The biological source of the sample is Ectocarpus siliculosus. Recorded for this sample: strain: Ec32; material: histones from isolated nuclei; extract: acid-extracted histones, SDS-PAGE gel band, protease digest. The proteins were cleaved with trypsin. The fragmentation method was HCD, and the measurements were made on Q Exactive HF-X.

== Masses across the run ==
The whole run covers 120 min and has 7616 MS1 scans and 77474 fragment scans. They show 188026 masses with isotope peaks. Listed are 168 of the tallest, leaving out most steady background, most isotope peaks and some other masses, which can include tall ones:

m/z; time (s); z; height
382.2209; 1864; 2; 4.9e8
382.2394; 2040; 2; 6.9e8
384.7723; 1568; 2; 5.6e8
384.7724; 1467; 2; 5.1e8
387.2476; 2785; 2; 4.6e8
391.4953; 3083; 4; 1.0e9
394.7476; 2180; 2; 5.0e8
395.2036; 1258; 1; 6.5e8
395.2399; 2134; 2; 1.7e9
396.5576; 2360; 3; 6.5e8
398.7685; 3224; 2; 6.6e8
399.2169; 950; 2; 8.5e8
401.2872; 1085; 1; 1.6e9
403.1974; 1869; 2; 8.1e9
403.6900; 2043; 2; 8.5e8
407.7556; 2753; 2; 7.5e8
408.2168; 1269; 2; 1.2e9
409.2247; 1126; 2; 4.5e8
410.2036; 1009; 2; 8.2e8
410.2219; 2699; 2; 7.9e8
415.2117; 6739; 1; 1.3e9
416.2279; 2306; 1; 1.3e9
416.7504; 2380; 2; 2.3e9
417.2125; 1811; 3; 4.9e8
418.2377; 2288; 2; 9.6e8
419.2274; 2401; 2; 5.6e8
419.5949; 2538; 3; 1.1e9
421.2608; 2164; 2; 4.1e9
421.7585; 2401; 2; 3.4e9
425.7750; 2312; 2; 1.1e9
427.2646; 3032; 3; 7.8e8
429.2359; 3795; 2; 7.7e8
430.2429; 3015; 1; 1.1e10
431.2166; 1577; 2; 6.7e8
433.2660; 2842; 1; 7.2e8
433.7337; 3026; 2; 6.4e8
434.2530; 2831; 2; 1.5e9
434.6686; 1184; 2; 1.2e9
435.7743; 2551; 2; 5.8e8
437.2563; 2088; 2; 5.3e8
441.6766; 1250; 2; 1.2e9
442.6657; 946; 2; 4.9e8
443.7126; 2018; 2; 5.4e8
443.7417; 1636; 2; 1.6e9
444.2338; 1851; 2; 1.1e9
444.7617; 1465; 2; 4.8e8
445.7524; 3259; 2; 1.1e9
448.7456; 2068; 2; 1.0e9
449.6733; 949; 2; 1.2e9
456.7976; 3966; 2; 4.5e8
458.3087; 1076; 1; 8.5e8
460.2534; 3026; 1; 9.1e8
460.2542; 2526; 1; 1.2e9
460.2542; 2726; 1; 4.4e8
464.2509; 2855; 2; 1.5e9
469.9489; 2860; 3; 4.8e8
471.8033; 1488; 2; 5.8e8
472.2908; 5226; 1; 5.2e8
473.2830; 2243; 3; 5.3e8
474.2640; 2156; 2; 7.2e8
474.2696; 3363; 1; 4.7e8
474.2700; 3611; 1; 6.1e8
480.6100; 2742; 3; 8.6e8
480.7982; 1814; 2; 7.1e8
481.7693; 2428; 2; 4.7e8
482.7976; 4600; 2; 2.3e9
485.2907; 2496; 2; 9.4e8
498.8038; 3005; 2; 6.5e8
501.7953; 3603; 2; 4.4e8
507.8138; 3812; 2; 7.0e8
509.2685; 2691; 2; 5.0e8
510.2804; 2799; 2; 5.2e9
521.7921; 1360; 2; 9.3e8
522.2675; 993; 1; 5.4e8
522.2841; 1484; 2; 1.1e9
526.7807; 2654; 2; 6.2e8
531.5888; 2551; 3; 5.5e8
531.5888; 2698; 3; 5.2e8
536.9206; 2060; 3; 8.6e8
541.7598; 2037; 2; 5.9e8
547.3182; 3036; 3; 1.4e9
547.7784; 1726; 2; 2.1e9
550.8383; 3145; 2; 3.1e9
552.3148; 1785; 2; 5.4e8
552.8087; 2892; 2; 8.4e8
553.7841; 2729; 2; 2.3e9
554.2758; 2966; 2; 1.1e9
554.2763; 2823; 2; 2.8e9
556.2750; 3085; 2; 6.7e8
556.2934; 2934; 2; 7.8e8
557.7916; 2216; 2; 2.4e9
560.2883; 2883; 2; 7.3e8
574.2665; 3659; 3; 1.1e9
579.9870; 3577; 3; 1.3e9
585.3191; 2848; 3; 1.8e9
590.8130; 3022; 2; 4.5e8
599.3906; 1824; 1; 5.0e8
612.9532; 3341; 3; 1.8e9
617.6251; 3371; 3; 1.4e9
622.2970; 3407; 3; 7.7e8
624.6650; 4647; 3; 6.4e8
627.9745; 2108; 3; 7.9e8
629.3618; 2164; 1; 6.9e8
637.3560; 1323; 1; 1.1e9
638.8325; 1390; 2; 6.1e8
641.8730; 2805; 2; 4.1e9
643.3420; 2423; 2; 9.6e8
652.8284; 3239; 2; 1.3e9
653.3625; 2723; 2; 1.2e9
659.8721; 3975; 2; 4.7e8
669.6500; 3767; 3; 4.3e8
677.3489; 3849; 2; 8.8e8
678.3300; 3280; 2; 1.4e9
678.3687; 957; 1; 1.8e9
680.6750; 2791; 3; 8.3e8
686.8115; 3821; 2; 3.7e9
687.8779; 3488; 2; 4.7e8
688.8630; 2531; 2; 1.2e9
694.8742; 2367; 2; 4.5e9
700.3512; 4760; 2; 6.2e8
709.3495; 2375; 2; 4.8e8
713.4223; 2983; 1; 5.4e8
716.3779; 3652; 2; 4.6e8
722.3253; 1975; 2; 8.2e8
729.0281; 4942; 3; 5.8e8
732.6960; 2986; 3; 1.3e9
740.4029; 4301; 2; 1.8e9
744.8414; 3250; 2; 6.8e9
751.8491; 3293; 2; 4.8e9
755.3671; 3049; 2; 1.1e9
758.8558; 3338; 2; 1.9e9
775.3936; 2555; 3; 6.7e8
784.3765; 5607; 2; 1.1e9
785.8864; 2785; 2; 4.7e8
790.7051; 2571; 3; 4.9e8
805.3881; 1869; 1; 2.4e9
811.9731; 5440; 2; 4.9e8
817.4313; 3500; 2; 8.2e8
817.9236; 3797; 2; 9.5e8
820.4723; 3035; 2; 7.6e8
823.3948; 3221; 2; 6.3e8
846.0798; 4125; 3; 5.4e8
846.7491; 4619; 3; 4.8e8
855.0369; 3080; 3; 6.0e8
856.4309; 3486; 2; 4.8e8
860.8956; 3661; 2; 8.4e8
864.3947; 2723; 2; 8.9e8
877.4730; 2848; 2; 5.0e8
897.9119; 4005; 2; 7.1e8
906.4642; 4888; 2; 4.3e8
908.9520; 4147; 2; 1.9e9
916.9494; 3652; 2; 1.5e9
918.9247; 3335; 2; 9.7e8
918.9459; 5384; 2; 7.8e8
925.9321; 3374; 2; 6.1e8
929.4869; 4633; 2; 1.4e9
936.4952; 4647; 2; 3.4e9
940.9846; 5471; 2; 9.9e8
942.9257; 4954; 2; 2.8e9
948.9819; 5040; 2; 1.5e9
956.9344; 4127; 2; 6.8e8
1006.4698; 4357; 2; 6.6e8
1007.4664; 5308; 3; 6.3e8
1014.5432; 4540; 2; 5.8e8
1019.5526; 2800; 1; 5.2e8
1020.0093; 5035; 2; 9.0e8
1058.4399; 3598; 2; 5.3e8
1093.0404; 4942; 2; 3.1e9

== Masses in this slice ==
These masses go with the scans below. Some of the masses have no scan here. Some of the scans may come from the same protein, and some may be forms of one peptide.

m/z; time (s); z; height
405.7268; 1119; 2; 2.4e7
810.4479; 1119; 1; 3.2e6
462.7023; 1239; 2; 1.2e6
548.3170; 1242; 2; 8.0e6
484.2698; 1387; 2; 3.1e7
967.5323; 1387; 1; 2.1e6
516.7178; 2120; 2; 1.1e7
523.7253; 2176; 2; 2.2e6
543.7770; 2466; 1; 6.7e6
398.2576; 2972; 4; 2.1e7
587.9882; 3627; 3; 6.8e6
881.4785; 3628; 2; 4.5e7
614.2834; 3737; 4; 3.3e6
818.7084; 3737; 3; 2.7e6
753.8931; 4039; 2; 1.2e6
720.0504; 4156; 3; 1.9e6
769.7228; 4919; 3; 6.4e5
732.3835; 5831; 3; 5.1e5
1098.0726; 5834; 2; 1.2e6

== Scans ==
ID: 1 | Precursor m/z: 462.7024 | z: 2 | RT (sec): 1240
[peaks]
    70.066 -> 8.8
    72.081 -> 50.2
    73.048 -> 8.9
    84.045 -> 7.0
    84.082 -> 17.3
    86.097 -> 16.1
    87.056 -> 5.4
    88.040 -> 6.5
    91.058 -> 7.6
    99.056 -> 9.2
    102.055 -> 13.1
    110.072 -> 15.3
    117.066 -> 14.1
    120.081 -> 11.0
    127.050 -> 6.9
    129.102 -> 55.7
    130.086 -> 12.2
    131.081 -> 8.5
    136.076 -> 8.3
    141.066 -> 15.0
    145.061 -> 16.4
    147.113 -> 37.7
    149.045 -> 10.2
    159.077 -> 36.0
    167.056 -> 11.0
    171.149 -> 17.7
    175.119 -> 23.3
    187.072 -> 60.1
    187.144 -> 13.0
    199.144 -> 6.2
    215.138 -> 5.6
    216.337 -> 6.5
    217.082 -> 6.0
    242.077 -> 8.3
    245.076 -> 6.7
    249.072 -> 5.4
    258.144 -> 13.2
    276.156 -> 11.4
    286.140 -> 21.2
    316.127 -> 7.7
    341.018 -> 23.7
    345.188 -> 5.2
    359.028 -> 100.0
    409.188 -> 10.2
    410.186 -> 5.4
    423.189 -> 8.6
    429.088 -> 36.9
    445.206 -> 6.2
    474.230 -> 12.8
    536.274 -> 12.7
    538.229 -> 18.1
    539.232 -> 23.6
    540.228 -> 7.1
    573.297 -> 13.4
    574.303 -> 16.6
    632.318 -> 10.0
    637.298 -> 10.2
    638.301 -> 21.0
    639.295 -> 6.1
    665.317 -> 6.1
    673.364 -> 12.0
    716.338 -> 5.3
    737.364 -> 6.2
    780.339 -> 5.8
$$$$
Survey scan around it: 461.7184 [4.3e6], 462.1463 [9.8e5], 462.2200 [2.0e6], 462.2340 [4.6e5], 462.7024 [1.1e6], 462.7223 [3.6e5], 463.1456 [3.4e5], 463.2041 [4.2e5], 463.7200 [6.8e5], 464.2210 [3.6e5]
Leading candidate: GSDELM[Oxidation]EK
Estimated confidence: 99%
Other possibilities: n/a
From: Aminotransferase (Esi_0172_0022, D7FMY1)
Assignments:
84.045,imm E-H2O
84.082,imm K-NH3
86.097,imm L/I
88.040,imm D
102.055,imm E
117.066,a2
127.050,b2-H2O
129.102,y1-H2O
130.086,y1-NH3
145.061,b2
147.113,y1
242.077,b3-H2O
258.144,y2-H2O
276.156,y2
423.189,y3
536.274,y4
665.317,y5
780.339,y6
Likely co-fragmented peptide: GEVVESM[Oxidation]R/2 at m/z 461.72, with y1 175.119, b2 187.072, b3 286.140, y3 409.188, y4 538.229, y5 637.298

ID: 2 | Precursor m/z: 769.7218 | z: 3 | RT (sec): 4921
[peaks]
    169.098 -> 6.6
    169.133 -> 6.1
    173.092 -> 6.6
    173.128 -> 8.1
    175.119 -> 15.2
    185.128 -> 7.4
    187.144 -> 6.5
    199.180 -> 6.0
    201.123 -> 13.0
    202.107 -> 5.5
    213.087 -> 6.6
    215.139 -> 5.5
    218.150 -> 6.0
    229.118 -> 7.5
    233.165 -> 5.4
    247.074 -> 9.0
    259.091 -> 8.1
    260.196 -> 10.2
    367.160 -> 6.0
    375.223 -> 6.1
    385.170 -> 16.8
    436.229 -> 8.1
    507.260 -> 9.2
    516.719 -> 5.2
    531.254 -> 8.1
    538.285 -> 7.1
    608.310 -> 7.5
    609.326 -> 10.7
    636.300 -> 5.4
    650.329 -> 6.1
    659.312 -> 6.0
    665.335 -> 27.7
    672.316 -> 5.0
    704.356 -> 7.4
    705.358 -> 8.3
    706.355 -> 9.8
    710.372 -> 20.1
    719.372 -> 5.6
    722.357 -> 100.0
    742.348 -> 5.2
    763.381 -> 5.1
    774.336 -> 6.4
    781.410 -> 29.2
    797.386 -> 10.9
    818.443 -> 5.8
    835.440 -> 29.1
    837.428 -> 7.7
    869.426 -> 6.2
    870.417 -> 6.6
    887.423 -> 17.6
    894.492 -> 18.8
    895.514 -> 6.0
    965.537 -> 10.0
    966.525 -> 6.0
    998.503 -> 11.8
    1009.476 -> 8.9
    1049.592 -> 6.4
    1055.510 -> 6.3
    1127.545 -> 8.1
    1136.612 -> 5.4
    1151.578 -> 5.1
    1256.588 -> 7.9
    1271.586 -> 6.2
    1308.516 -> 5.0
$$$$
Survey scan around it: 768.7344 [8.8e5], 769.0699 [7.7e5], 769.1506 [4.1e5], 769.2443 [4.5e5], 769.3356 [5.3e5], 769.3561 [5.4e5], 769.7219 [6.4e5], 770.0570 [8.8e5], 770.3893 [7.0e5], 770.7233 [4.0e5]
Leading candidate: GYGGPVQDLPATDAALATAYDLK
Estimated confidence: 99%
Other possibilities: n/a
From: Aminotransferase (Esi_0172_0022, D7FMY1)
Assignments:
260.196,y2
375.223,y3
385.170,internal-PATD
531.254,b6
538.285,y4
609.326,y5
659.312,b7
710.372,y6
774.336,b8
781.410,y7
887.423,b9
894.492,y8
965.537,y9
1055.510,b11
1151.578,y11
1271.586,b13
Likely co-fragmented peptide: MDASDASATTVEEYLGGTANFR/3 at m/z 769.35, with y1 175.119, b2 247.074, y3 436.229, y5 608.310, y6 665.335, y7 722.357, y8 835.440, y9 998.503, y10 1127.545, y11 1256.588, b13 1308.516

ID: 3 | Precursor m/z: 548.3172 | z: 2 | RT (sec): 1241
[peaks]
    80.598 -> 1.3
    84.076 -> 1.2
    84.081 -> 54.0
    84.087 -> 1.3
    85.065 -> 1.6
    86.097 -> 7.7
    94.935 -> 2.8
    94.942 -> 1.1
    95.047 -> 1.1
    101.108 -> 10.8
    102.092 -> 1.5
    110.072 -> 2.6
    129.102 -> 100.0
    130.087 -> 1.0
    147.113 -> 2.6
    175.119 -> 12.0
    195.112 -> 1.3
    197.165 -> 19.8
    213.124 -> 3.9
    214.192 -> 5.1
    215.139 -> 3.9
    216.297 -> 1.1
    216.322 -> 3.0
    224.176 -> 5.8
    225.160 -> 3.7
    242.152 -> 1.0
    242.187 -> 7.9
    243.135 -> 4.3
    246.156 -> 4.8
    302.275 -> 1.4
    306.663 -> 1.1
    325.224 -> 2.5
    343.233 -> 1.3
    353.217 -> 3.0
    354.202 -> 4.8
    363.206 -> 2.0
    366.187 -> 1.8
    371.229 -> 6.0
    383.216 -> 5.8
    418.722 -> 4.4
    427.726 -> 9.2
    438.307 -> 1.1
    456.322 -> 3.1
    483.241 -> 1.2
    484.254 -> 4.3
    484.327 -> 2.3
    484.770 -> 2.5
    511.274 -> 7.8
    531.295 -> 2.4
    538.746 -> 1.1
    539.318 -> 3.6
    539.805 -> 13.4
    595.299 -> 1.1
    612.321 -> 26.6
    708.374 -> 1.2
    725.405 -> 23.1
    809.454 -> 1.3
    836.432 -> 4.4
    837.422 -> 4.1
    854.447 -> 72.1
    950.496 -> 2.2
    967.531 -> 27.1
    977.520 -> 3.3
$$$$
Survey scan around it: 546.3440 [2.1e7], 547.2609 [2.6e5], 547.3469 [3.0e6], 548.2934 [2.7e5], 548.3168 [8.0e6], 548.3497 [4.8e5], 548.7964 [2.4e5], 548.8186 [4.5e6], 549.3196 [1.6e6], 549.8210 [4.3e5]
Leading candidate: KIEITQHAR
Estimated confidence: 99%
Other possibilities: n/a
From: 60S ribosomal protein L37a (Esi_0185_0028, D7FP42)
Assignments:
84.081,imm K-NH3
86.097,imm L/I
101.108,a1
110.072,imm H
175.119,y1
214.192,a2
215.139,internal-IT
224.176,b2-H2O
225.160,b2-NH3
242.187,b2
243.135,internal-IE
246.156,y2
306.663,y5^2
343.233,a3
353.217,b3-H2O
354.202,b3-NH3
363.206,y6^2
366.187,y3-NH3
371.229,b3
383.216,y3
418.722,y7-H2O^2
427.726,y7^2
511.274,y4
539.805,p-NH3^2
595.299,y5-NH3
612.321,y5
708.374,y6-NH3
725.405,y6
836.432,y7-H2O
837.422,y7-NH3
854.447,y7
967.531,y8

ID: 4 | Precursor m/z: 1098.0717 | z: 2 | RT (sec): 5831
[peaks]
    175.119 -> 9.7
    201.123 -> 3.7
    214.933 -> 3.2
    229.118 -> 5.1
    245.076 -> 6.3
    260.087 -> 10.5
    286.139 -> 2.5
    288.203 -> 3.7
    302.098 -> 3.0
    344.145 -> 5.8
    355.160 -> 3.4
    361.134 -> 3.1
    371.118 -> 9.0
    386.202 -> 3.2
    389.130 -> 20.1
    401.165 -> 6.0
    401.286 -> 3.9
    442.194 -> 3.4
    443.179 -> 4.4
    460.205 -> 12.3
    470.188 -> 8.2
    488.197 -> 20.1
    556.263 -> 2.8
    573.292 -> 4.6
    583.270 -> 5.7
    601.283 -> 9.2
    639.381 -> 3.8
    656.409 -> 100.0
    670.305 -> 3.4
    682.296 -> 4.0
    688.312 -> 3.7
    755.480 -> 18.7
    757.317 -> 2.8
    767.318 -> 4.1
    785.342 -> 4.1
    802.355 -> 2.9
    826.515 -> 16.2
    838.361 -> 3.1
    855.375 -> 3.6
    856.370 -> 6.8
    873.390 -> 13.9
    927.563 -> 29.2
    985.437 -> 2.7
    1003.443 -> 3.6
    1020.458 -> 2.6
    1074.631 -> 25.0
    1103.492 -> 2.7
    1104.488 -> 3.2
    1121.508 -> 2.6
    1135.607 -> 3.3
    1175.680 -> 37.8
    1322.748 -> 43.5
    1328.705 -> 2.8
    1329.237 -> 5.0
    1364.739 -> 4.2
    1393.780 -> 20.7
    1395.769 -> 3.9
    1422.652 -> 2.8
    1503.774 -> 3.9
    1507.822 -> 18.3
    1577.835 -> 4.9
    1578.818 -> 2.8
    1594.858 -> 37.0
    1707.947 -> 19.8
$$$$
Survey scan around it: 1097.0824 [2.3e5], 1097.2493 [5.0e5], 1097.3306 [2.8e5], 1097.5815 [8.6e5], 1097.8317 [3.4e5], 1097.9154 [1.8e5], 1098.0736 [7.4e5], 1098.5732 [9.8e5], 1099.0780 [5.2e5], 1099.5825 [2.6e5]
Leading candidate: SGDEVLSNAFTFTAVPSAILR
Estimated confidence: 99%
Other possibilities: n/a
From: Aminotransferase (Esi_0172_0022, D7FMY1)
Assignments:
175.119,y1
201.123,internal-LS
229.118,internal-EV
245.076,internal-DE
260.087,b3
288.203,y2
302.098,internal-GDE
344.145,internal-DEV
361.134,a4
371.118,b4-H2O
386.202,internal-LSNA
389.130,b4
401.165,internal-GDEV
401.286,y3
460.205,a5
470.188,b5-H2O
488.197,b5
583.270,b6-H2O
601.283,b6
639.381,y6-NH3
656.409,y6
670.305,b7-H2O
688.312,b7
755.480,y7
802.355,b8
826.515,y8
855.375,b9-H2O
856.370,b9-NH3
873.390,b9
927.563,y9
1003.443,b10-NH3
1020.458,b10
1074.631,y10
1103.492,b11-H2O
1104.488,b11-NH3
1121.508,b11
1175.680,y11
1322.748,y12
1393.780,y13
1422.652,b14-H2O
1507.822,y14
1577.835,y15-NH3
1594.858,y15
1707.947,y16

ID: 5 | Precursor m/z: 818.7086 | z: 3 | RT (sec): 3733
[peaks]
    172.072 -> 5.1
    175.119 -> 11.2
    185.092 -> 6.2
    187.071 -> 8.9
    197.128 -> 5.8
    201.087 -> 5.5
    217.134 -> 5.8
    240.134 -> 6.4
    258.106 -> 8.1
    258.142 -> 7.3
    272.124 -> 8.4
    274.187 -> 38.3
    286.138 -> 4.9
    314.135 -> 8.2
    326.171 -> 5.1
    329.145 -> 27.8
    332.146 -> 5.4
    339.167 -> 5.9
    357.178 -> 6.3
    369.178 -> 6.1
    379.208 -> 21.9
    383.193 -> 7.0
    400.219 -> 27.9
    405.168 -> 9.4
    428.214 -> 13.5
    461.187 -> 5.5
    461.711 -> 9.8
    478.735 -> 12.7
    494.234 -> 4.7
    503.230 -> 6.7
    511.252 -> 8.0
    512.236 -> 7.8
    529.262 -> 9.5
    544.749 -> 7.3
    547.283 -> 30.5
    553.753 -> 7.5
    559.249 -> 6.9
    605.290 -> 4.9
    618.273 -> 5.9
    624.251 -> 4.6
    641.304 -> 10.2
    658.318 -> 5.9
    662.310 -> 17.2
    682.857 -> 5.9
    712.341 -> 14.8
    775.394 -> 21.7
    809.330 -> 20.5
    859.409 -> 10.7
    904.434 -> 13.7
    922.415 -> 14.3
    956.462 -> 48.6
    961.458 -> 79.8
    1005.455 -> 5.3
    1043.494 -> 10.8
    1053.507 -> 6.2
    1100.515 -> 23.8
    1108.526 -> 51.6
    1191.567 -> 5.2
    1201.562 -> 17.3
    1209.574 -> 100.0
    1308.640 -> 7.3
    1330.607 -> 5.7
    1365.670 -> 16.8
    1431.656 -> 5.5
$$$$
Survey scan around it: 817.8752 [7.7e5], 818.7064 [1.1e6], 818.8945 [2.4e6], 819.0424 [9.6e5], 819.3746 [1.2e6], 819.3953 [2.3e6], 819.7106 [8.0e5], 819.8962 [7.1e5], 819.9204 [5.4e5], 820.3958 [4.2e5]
Leading candidate: GHHEYGQITTETGSPFAFDGFR
Estimated confidence: 99%
Other possibilities: n/a
From: Uncharacterized protein (Esi_0176_0024, D8LGR0)
Assignments:
175.119,y1
314.135,b3-H2O
332.146,b3
379.208,y3
400.219,internal-GQIT
405.168,b7^2
461.187,b4
461.711,b8^2
478.735,y8^2
494.234,y4
503.230,b9-H2O^2
512.236,b9^2
553.753,b10-H2O^2
618.273,b11-H2O^2
624.251,b5
641.304,y5
712.341,y6
809.330,b7
859.409,y7
922.415,b8
956.462,y8
1005.455,b9-H2O
1043.494,y9
1100.515,y10
1201.562,y11
1330.607,y12
1431.656,y13

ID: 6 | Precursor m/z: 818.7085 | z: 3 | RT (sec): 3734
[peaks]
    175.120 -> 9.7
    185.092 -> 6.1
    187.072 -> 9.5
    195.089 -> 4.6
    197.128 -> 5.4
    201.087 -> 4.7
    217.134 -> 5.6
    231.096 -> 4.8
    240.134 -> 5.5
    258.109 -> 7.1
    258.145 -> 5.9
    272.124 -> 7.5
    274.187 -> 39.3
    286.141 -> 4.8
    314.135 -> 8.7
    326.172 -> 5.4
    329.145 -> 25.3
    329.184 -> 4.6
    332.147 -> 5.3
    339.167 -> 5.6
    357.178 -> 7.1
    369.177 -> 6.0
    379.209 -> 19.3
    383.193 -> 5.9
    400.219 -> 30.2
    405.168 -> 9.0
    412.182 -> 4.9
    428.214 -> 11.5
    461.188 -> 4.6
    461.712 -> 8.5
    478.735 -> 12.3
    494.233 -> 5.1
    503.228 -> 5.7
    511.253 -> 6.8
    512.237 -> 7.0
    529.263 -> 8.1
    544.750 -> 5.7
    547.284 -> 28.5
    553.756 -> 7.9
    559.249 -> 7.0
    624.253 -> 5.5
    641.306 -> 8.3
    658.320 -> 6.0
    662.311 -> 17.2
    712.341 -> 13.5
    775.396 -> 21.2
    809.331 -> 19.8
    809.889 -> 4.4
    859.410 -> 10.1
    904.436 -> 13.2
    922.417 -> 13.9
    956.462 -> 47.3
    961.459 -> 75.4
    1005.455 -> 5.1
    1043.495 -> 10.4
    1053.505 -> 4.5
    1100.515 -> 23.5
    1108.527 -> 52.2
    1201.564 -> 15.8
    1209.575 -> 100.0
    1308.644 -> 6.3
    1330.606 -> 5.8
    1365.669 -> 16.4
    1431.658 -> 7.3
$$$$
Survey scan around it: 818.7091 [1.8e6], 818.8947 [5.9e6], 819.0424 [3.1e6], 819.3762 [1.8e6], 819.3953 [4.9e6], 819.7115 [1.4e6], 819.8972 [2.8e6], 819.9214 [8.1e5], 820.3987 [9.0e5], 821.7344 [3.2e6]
Same precursor as scan 5 and at about the same time. Shared peaks include that scan's y7, y8, y8^2, y9, y10, y11, y12 and y13.
Leading candidate: GHHEYGQITTETGSPFAFDGFR
Estimated confidence: 99%
Other possibilities: n/a
From: Uncharacterized protein (Esi_0176_0024, D8LGR0)
Assignments:
175.120,y1
195.089,b2
231.096,b4^2
314.135,b3-H2O
332.147,b3
379.209,y3
400.219,internal-GQIT
405.168,b7^2
461.188,b4
461.712,b8^2
478.735,y8^2
494.233,y4
503.228,b9-H2O^2
512.237,b9^2
553.756,b10-H2O^2
624.253,b5
641.306,y5
712.341,y6
809.331,b7
859.410,y7
922.417,b8
956.462,y8
1005.455,b9-H2O
1043.495,y9
1100.515,y10
1201.564,y11
1330.606,y12
1431.658,y13

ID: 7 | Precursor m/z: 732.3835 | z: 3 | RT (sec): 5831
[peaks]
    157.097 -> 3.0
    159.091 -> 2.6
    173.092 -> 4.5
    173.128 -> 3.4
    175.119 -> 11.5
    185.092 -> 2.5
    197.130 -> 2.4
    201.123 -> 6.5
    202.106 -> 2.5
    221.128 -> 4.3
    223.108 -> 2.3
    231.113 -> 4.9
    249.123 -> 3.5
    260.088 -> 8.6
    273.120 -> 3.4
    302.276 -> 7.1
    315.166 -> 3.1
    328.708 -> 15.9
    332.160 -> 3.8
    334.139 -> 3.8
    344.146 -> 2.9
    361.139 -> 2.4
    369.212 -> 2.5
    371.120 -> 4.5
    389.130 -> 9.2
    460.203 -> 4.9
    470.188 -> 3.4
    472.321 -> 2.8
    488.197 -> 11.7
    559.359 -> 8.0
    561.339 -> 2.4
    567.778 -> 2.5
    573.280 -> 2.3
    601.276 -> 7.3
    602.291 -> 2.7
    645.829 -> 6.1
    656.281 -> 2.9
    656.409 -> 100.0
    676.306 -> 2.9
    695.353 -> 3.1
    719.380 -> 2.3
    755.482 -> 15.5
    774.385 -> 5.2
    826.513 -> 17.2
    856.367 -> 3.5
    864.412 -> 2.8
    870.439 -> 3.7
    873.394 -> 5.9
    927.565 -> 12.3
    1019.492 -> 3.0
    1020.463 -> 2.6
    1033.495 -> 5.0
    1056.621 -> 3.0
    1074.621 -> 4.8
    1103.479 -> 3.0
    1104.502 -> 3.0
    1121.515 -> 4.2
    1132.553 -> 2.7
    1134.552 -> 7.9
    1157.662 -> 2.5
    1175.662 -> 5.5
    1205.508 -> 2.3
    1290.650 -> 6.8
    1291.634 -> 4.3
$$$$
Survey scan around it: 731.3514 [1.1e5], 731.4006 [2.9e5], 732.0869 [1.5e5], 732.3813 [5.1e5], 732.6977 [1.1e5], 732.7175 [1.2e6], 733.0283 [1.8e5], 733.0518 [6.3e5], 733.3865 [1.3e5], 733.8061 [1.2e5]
Same neutral mass as scan 4, in a different charge state and at about the same time. Recurring here: scan 4's b11, y1, y6, y7, y8, y9, y10 and y11.
Leading candidate: SGDEVLSNAFTFTAVPSAILR
Estimated confidence: 99%
Other possibilities: n/a
From: Aminotransferase (Esi_0172_0022, D7FMY1)
Assignments:
157.097,internal-PS-CO
173.092,internal-TA
173.128,internal-LS-CO
175.119,y1
185.092,internal-PS
197.130,internal-VP
201.123,internal-LS
221.128,internal-FT-CO
231.113,internal-FT-H2O
249.123,internal-FT
260.088,b3
273.120,internal-SNA
315.166,internal-LSN
328.708,y6^2
344.146,internal-DEV
369.212,internal-TAVP
371.120,b4-H2O
389.130,b4
460.203,a5
470.188,b5-H2O
472.321,y4
488.197,b5
559.359,y5
601.276,b6
656.409,y6
755.482,y7
826.513,y8
856.367,b9-NH3
873.394,b9
927.565,y9
1020.463,b10
1056.621,y10-H2O
1074.621,y10
1104.502,b11-NH3
1121.515,b11
1157.662,y11-H2O
1175.662,y11

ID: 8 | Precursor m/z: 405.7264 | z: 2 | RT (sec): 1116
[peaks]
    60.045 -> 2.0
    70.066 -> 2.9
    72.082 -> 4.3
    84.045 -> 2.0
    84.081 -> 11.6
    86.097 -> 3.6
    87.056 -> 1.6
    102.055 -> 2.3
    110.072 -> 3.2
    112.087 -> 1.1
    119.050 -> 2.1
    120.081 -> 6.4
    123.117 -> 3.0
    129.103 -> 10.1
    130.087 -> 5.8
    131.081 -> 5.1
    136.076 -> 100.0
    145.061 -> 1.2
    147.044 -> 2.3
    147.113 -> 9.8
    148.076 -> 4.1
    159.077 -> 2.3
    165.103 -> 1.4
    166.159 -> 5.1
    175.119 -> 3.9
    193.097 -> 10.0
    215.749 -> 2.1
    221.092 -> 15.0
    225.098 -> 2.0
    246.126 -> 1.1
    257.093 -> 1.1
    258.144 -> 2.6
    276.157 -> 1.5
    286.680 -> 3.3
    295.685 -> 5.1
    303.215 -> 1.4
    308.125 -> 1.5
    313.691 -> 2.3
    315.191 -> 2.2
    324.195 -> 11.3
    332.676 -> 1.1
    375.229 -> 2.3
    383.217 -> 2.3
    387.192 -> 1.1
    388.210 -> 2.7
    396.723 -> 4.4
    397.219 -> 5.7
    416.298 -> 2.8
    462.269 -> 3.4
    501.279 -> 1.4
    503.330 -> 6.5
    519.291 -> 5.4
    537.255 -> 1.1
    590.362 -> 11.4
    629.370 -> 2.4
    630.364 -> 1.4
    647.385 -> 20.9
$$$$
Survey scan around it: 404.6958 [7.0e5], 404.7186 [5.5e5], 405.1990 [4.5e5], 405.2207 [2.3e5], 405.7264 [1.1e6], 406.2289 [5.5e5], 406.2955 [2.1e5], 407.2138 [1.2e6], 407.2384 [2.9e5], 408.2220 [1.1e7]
Leading candidate: YGSSLRK
Estimated confidence: 99%
Other possibilities: n/a
From: 60S ribosomal protein L37a (Esi_0185_0028, D7FP42)
Assignments:
60.045,imm S
84.081,imm K-NH3
86.097,imm L/I
112.087,imm R-NH3
129.103,y1-H2O
130.087,y1-NH3
136.076,imm Y
145.061,internal-GS
147.113,y1
193.097,a2
221.092,b2
286.680,y5-H2O^2
295.685,y5^2
303.215,y2
308.125,b3
315.191,y6-H2O^2
324.195,y6^2
332.676,b6^2
396.723,p-H2O^2
416.298,y3
503.330,y4
590.362,y5
629.370,y6-H2O
630.364,y6-NH3
647.385,y6

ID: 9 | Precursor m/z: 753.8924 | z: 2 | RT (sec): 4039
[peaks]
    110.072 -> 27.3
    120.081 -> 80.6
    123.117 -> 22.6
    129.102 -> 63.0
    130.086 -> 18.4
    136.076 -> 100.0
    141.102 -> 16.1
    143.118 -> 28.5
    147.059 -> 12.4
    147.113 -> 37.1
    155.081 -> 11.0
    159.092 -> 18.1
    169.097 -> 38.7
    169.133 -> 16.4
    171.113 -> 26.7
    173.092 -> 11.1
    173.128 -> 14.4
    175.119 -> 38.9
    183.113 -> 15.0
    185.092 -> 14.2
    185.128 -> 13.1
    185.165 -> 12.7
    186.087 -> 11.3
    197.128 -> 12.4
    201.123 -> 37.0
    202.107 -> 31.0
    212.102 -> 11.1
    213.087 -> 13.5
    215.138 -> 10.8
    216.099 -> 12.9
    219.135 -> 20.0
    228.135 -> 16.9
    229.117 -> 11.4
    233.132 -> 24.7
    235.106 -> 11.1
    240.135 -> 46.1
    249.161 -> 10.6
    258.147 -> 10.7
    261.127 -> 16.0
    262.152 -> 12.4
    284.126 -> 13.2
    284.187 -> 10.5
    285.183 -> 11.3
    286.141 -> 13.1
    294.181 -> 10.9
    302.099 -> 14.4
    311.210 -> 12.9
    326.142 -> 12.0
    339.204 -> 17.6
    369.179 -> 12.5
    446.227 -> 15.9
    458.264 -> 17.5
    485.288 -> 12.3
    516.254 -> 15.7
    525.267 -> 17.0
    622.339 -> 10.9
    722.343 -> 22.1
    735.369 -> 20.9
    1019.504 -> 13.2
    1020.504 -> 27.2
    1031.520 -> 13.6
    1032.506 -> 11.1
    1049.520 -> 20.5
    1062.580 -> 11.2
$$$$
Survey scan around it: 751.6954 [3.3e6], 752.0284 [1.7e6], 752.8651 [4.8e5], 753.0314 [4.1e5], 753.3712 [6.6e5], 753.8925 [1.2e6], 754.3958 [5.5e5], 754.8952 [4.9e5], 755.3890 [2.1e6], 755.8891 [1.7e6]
Leading candidate: ISAGGAYTLNTPAAVT
Estimated confidence: 60%
Other possibilities: n/a
From: 60S ribosomal protein L37a (Esi_0185_0028, D7FP42), if the peptide is right
Assignments:
136.076,imm Y
173.128,a2
183.113,b2-H2O
201.123,b2
219.135,y2
458.264,y5
1031.520,b11-H2O
1032.506,b11-NH3
1049.520,b11

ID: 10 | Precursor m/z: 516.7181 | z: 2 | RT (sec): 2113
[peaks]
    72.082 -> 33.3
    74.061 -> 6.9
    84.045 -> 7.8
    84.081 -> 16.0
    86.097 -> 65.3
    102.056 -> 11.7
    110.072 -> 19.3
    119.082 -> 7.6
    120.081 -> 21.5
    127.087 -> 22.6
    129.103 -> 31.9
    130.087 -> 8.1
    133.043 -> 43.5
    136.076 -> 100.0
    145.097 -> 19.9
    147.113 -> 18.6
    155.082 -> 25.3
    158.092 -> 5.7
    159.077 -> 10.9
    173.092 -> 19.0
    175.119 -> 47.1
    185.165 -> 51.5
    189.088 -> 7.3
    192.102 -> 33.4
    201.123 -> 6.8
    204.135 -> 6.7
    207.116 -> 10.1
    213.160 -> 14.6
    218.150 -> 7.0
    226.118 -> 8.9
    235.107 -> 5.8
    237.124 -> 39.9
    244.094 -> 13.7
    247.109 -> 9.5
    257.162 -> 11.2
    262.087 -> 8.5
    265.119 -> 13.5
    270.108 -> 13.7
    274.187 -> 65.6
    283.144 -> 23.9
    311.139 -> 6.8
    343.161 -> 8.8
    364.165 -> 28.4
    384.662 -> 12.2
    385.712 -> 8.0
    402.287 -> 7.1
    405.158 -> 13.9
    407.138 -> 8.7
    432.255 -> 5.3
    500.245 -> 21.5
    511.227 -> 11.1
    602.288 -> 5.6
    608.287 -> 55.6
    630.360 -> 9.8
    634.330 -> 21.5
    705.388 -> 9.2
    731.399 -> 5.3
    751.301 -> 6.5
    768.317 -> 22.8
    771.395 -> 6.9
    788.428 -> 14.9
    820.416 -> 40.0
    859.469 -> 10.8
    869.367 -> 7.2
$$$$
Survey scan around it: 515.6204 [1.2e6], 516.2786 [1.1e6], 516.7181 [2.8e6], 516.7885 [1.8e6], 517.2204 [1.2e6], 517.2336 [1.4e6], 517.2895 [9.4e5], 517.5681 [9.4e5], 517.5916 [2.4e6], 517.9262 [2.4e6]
Leading candidate: YTC[Carbamidomethyl]PFC[Carbamidomethyl]GK
Estimated confidence: 99%
Other possibilities: n/a
From: 60S ribosomal protein L37a (Esi_0185_0028, D7FP42)
Assignments:
74.061,imm T
84.081,imm K-NH3
120.081,imm F
129.103,y1-H2O
130.087,y1-NH3
133.043,imm C(cam)
136.076,imm Y
147.113,y1
204.135,y2
237.124,a2
247.109,b2-H2O
265.119,b2
364.165,y3
384.662,y6^2
405.158,internal-C[Carbamidomethyl]PF
407.138,b3-H2O
608.287,y5
768.317,y6
869.367,y7

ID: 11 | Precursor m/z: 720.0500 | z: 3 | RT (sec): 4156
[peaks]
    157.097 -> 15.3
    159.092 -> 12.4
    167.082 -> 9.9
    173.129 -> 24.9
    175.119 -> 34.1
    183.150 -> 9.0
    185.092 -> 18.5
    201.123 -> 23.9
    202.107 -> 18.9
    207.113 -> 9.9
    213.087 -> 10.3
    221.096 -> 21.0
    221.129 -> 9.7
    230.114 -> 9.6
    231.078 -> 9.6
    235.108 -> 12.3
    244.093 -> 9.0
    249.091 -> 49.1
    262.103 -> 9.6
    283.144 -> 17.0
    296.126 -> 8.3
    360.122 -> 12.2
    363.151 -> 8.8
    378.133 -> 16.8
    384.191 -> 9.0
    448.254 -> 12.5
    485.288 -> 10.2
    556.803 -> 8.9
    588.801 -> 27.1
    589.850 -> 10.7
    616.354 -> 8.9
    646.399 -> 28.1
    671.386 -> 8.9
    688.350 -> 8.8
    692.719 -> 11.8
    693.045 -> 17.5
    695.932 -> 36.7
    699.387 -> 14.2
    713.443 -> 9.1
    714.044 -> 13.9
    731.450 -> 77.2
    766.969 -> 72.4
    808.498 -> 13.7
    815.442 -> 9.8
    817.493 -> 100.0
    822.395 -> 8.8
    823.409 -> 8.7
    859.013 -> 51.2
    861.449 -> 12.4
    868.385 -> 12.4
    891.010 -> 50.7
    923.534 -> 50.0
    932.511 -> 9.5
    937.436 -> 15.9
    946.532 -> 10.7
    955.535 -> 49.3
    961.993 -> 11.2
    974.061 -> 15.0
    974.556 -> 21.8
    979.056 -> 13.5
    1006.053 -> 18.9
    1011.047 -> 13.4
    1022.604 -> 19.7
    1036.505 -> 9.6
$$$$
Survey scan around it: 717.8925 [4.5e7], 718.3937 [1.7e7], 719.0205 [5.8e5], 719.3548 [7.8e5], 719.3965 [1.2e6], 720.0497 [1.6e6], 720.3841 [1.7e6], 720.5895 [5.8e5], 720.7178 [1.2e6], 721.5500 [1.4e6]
Leading candidate: M[Oxidation]TEM[Oxidation]TAAVIRPLLANLPER
Estimated confidence: 99%
Other possibilities: n/a
From: Aminotransferase (Esi_0172_0022, D7FMY1)
Assignments:
175.119,y1
185.092,b2-CH4SO
221.096,a2
231.078,b2-H2O
249.091,b2
360.122,b3-H2O
378.133,b3
384.191,y3-NH3
589.850,y10^2
646.399,y11^2
695.932,y12^2
699.387,y6
714.044,p-H2O^3
731.450,y13^2
766.969,y14^2
817.493,y15^2
859.013,y16-CH4SO^2
891.010,y16^2
923.534,y17-CH4SO^2
946.532,y17-H2O^2
955.535,y17^2
974.061,y18-CH4SO^2
974.556,y18-CH4SO^2+i
1006.053,y18^2
1022.604,y9

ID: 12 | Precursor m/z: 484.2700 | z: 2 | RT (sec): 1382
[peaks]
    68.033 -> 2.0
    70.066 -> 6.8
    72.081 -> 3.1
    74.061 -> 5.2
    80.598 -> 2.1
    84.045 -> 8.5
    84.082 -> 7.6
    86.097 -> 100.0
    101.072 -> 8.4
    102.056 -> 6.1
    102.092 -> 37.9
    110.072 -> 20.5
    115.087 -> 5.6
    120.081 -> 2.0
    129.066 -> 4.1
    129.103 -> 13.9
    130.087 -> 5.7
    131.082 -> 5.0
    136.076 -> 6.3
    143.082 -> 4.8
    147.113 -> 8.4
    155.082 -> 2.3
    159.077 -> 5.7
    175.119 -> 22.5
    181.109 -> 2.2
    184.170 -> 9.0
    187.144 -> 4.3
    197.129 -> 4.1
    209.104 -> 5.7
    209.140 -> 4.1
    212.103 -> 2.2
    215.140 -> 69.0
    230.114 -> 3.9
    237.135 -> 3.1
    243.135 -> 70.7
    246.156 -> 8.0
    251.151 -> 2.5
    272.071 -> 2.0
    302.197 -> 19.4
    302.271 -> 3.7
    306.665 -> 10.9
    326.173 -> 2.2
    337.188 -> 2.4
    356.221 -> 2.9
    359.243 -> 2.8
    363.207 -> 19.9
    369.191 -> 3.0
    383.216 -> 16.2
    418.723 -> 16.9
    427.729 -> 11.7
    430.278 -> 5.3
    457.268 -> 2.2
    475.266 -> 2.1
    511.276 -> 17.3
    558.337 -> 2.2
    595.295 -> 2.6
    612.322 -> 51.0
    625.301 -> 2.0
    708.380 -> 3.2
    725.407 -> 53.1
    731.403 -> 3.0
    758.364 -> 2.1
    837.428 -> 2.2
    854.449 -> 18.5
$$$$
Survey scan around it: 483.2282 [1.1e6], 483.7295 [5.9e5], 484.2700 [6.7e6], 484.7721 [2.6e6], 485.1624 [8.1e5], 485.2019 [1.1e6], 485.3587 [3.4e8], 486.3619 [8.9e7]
Compared with scan 3, this peptide measures about 128.09 Da lighter. The peaks in common include that scan's y3, y4, y5, y5^2, y6, y6^2, y7 and y7^2. Moved by the same mass: scan 3's b3 to 243.135 (b2 here).
Leading candidate: IEITQHAR
Estimated confidence: 99%
Other possibilities: n/a
From: 60S ribosomal protein L37a (Esi_0185_0028, D7FP42)
Assignments:
74.061,imm T
84.045,imm E-H2O
86.097,imm L/I
101.072,imm Q
102.056,imm E
110.072,imm H
175.119,y1
181.109,internal-HA-CO
209.104,internal-HA
212.103,internal-TQ-H2O
215.140,a2
230.114,internal-TQ
243.135,b2
246.156,y2
306.665,y5^2
356.221,b3
363.207,y6^2
383.216,y3
418.723,y7-H2O^2
427.729,y7^2
457.268,b4
475.266,p-H2O^2
511.276,y4
595.295,y5-NH3
612.322,y5
708.380,y6-NH3
725.407,y6
837.428,y7-NH3
854.449,y7

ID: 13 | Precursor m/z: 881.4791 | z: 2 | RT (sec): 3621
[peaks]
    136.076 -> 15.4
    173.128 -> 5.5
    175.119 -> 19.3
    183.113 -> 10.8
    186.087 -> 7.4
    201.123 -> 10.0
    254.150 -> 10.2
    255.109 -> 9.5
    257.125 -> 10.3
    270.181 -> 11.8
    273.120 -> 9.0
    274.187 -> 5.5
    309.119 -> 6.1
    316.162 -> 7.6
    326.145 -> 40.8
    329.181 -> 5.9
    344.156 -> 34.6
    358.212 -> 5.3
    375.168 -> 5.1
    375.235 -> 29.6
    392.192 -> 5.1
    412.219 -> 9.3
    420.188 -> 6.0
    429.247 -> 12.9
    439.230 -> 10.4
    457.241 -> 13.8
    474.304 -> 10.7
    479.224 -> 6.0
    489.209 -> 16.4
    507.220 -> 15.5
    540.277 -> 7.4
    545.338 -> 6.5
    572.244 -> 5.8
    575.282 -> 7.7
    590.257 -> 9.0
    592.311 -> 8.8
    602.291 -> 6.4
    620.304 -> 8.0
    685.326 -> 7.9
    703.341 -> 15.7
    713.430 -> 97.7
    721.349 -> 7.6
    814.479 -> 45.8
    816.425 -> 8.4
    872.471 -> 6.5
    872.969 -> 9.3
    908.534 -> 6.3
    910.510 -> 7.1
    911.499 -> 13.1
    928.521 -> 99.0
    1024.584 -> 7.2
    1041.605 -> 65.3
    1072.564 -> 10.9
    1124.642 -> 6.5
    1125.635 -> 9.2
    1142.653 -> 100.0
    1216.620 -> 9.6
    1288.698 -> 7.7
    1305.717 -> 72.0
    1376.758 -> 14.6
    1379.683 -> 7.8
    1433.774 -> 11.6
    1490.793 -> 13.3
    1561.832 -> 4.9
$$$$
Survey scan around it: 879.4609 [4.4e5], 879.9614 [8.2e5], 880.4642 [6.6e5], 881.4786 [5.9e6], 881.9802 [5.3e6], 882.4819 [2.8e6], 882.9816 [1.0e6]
Leading candidate: ISAGGAYTLNTPAAVTVR
Estimated confidence: 99%
Other possibilities: n/a
From: 60S ribosomal protein L37a (Esi_0185_0028, D7FP42)
Assignments:
136.076,imm Y
173.128,a2
175.119,y1
183.113,b2-H2O
186.087,internal-AGG
201.123,b2
254.150,b3-H2O
257.125,internal-AGGA
273.120,internal-SAGG
274.187,y2
329.181,b4
358.212,y3-NH3
375.235,y3
429.247,a6
439.230,b6-H2O
457.241,b6
474.304,y4
545.338,y5
592.311,a7
602.291,b7-H2O
620.304,b7
703.341,b8-H2O
713.430,y7
721.349,b8
814.479,y8
816.425,b9-H2O
872.471,p-H2O^2
872.969,p-NH3^2
910.510,y9-H2O
911.499,y9-NH3
928.521,y9
1024.584,y10-NH3
1041.605,y10
1124.642,y11-H2O
1125.635,y11-NH3
1142.653,y11
1288.698,y12-NH3
1305.717,y12
1376.758,y13
1433.774,y14
1490.793,y15
1561.832,y16

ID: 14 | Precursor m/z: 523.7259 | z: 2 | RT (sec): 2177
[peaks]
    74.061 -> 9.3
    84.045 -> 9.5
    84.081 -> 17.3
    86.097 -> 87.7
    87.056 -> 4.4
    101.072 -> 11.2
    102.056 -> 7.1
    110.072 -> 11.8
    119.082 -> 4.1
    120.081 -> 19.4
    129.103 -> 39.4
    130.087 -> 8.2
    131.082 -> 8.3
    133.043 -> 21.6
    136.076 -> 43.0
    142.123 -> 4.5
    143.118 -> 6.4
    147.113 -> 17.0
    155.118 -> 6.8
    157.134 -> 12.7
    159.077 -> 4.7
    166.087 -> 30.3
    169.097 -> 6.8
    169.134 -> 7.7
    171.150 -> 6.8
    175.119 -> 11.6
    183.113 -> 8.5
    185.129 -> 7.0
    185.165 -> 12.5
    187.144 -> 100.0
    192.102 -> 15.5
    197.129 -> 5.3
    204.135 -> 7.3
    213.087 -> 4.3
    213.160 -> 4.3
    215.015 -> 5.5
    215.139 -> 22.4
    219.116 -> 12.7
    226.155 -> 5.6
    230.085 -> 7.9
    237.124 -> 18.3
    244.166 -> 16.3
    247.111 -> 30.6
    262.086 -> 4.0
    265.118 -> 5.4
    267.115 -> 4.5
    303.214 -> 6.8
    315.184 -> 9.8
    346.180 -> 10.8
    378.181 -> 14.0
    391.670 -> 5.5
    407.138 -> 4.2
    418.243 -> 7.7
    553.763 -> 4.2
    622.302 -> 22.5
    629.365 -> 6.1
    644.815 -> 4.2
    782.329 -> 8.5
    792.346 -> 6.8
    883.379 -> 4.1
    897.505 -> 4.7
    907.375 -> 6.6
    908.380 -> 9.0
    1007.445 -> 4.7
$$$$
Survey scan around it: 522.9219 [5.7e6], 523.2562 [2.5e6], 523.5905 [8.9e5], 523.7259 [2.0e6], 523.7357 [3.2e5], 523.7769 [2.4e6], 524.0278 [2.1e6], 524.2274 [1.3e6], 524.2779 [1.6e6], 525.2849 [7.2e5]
Relative to scan 10, this peptide measures about 14.02 Da heavier. Recurring here: scan 10's b2, y1 and y2. Moved by the same mass, divided by the ion's charge: scan 10's y3 to 378.181, y5 to 622.302, y6 to 782.329, y6^2 to 391.670, y7 to 883.379.
Leading candidate: YTC[Carbamidomethyl]PFC[Propionamide]GK
Estimated confidence: 90%
Other possibilities: n/a
From: 60S ribosomal protein L37a (Esi_0185_0028, D7FP42)
Assignments:
74.061,imm T
84.081,imm K-NH3
120.081,imm F
129.103,y1-H2O
130.087,y1-NH3
133.043,imm C(cam)
136.076,imm Y
147.113,y1
204.135,y2
237.124,a2
247.111,b2-H2O
265.118,b2
378.181,y3
391.670,y6^2
407.138,b3-H2O
622.302,y5
782.329,y6
883.379,y7

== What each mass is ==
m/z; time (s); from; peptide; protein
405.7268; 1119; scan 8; YGSSLRK; 60S ribosomal protein L37a (D7FP42)
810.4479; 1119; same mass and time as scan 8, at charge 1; YGSSLRK; 60S ribosomal protein L37a (D7FP42)
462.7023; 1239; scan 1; GSDELM[Oxidation]EK; Aminotransferase (D7FMY1)
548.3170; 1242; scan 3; KIEITQHAR; 60S ribosomal protein L37a (D7FP42)
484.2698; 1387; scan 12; IEITQHAR; 60S ribosomal protein L37a (D7FP42)
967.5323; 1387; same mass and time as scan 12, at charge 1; IEITQHAR; 60S ribosomal protein L37a (D7FP42)
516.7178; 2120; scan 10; YTC[Carbamidomethyl]PFC[Carbamidomethyl]GK; 60S ribosomal protein L37a (D7FP42)
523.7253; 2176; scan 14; YTC[Carbamidomethyl]PFC[Propionamide]GK; 60S ribosomal protein L37a (D7FP42)
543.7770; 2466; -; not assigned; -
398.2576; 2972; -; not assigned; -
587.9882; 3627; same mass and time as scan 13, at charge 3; ISAGGAYTLNTPAAVTVR; 60S ribosomal protein L37a (D7FP42)
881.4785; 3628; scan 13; ISAGGAYTLNTPAAVTVR; 60S ribosomal protein L37a (D7FP42)
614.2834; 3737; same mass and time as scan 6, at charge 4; GHHEYGQITTETGSPFAFDGFR; Uncharacterized protein (D8LGR0)
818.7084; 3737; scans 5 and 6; GHHEYGQITTETGSPFAFDGFR; Uncharacterized protein (D8LGR0)
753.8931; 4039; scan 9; ISAGGAYTLNTPAAVT (uncertain); 60S ribosomal protein L37a (D7FP42), if the peptide is right
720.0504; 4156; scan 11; M[Oxidation]TEM[Oxidation]TAAVIRPLLANLPER; Aminotransferase (D7FMY1)
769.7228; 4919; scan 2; GYGGPVQDLPATDAALATAYDLK; Aminotransferase (D7FMY1)
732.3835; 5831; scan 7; SGDEVLSNAFTFTAVPSAILR; Aminotransferase (D7FMY1)
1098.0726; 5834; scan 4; SGDEVLSNAFTFTAVPSAILR; Aminotransferase (D7FMY1)

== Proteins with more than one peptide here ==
- Scans 1, 2, 4, 7 and 11: 4 peptides of Aminotransferase (Esi_0172_0022, D7FMY1). These scans cover residues 123-143, 273-280, 292-310 and 392-414 of its 445 residues.
- Scans 3, 8, 10, 12, 13 and 14: 5 peptides of 60S ribosomal protein L37a (Esi_0185_0028, D7FP42). These scans cover residues 18-24, 28-44 and 63-80 of its 95 residues. Scan 9 may belong here too.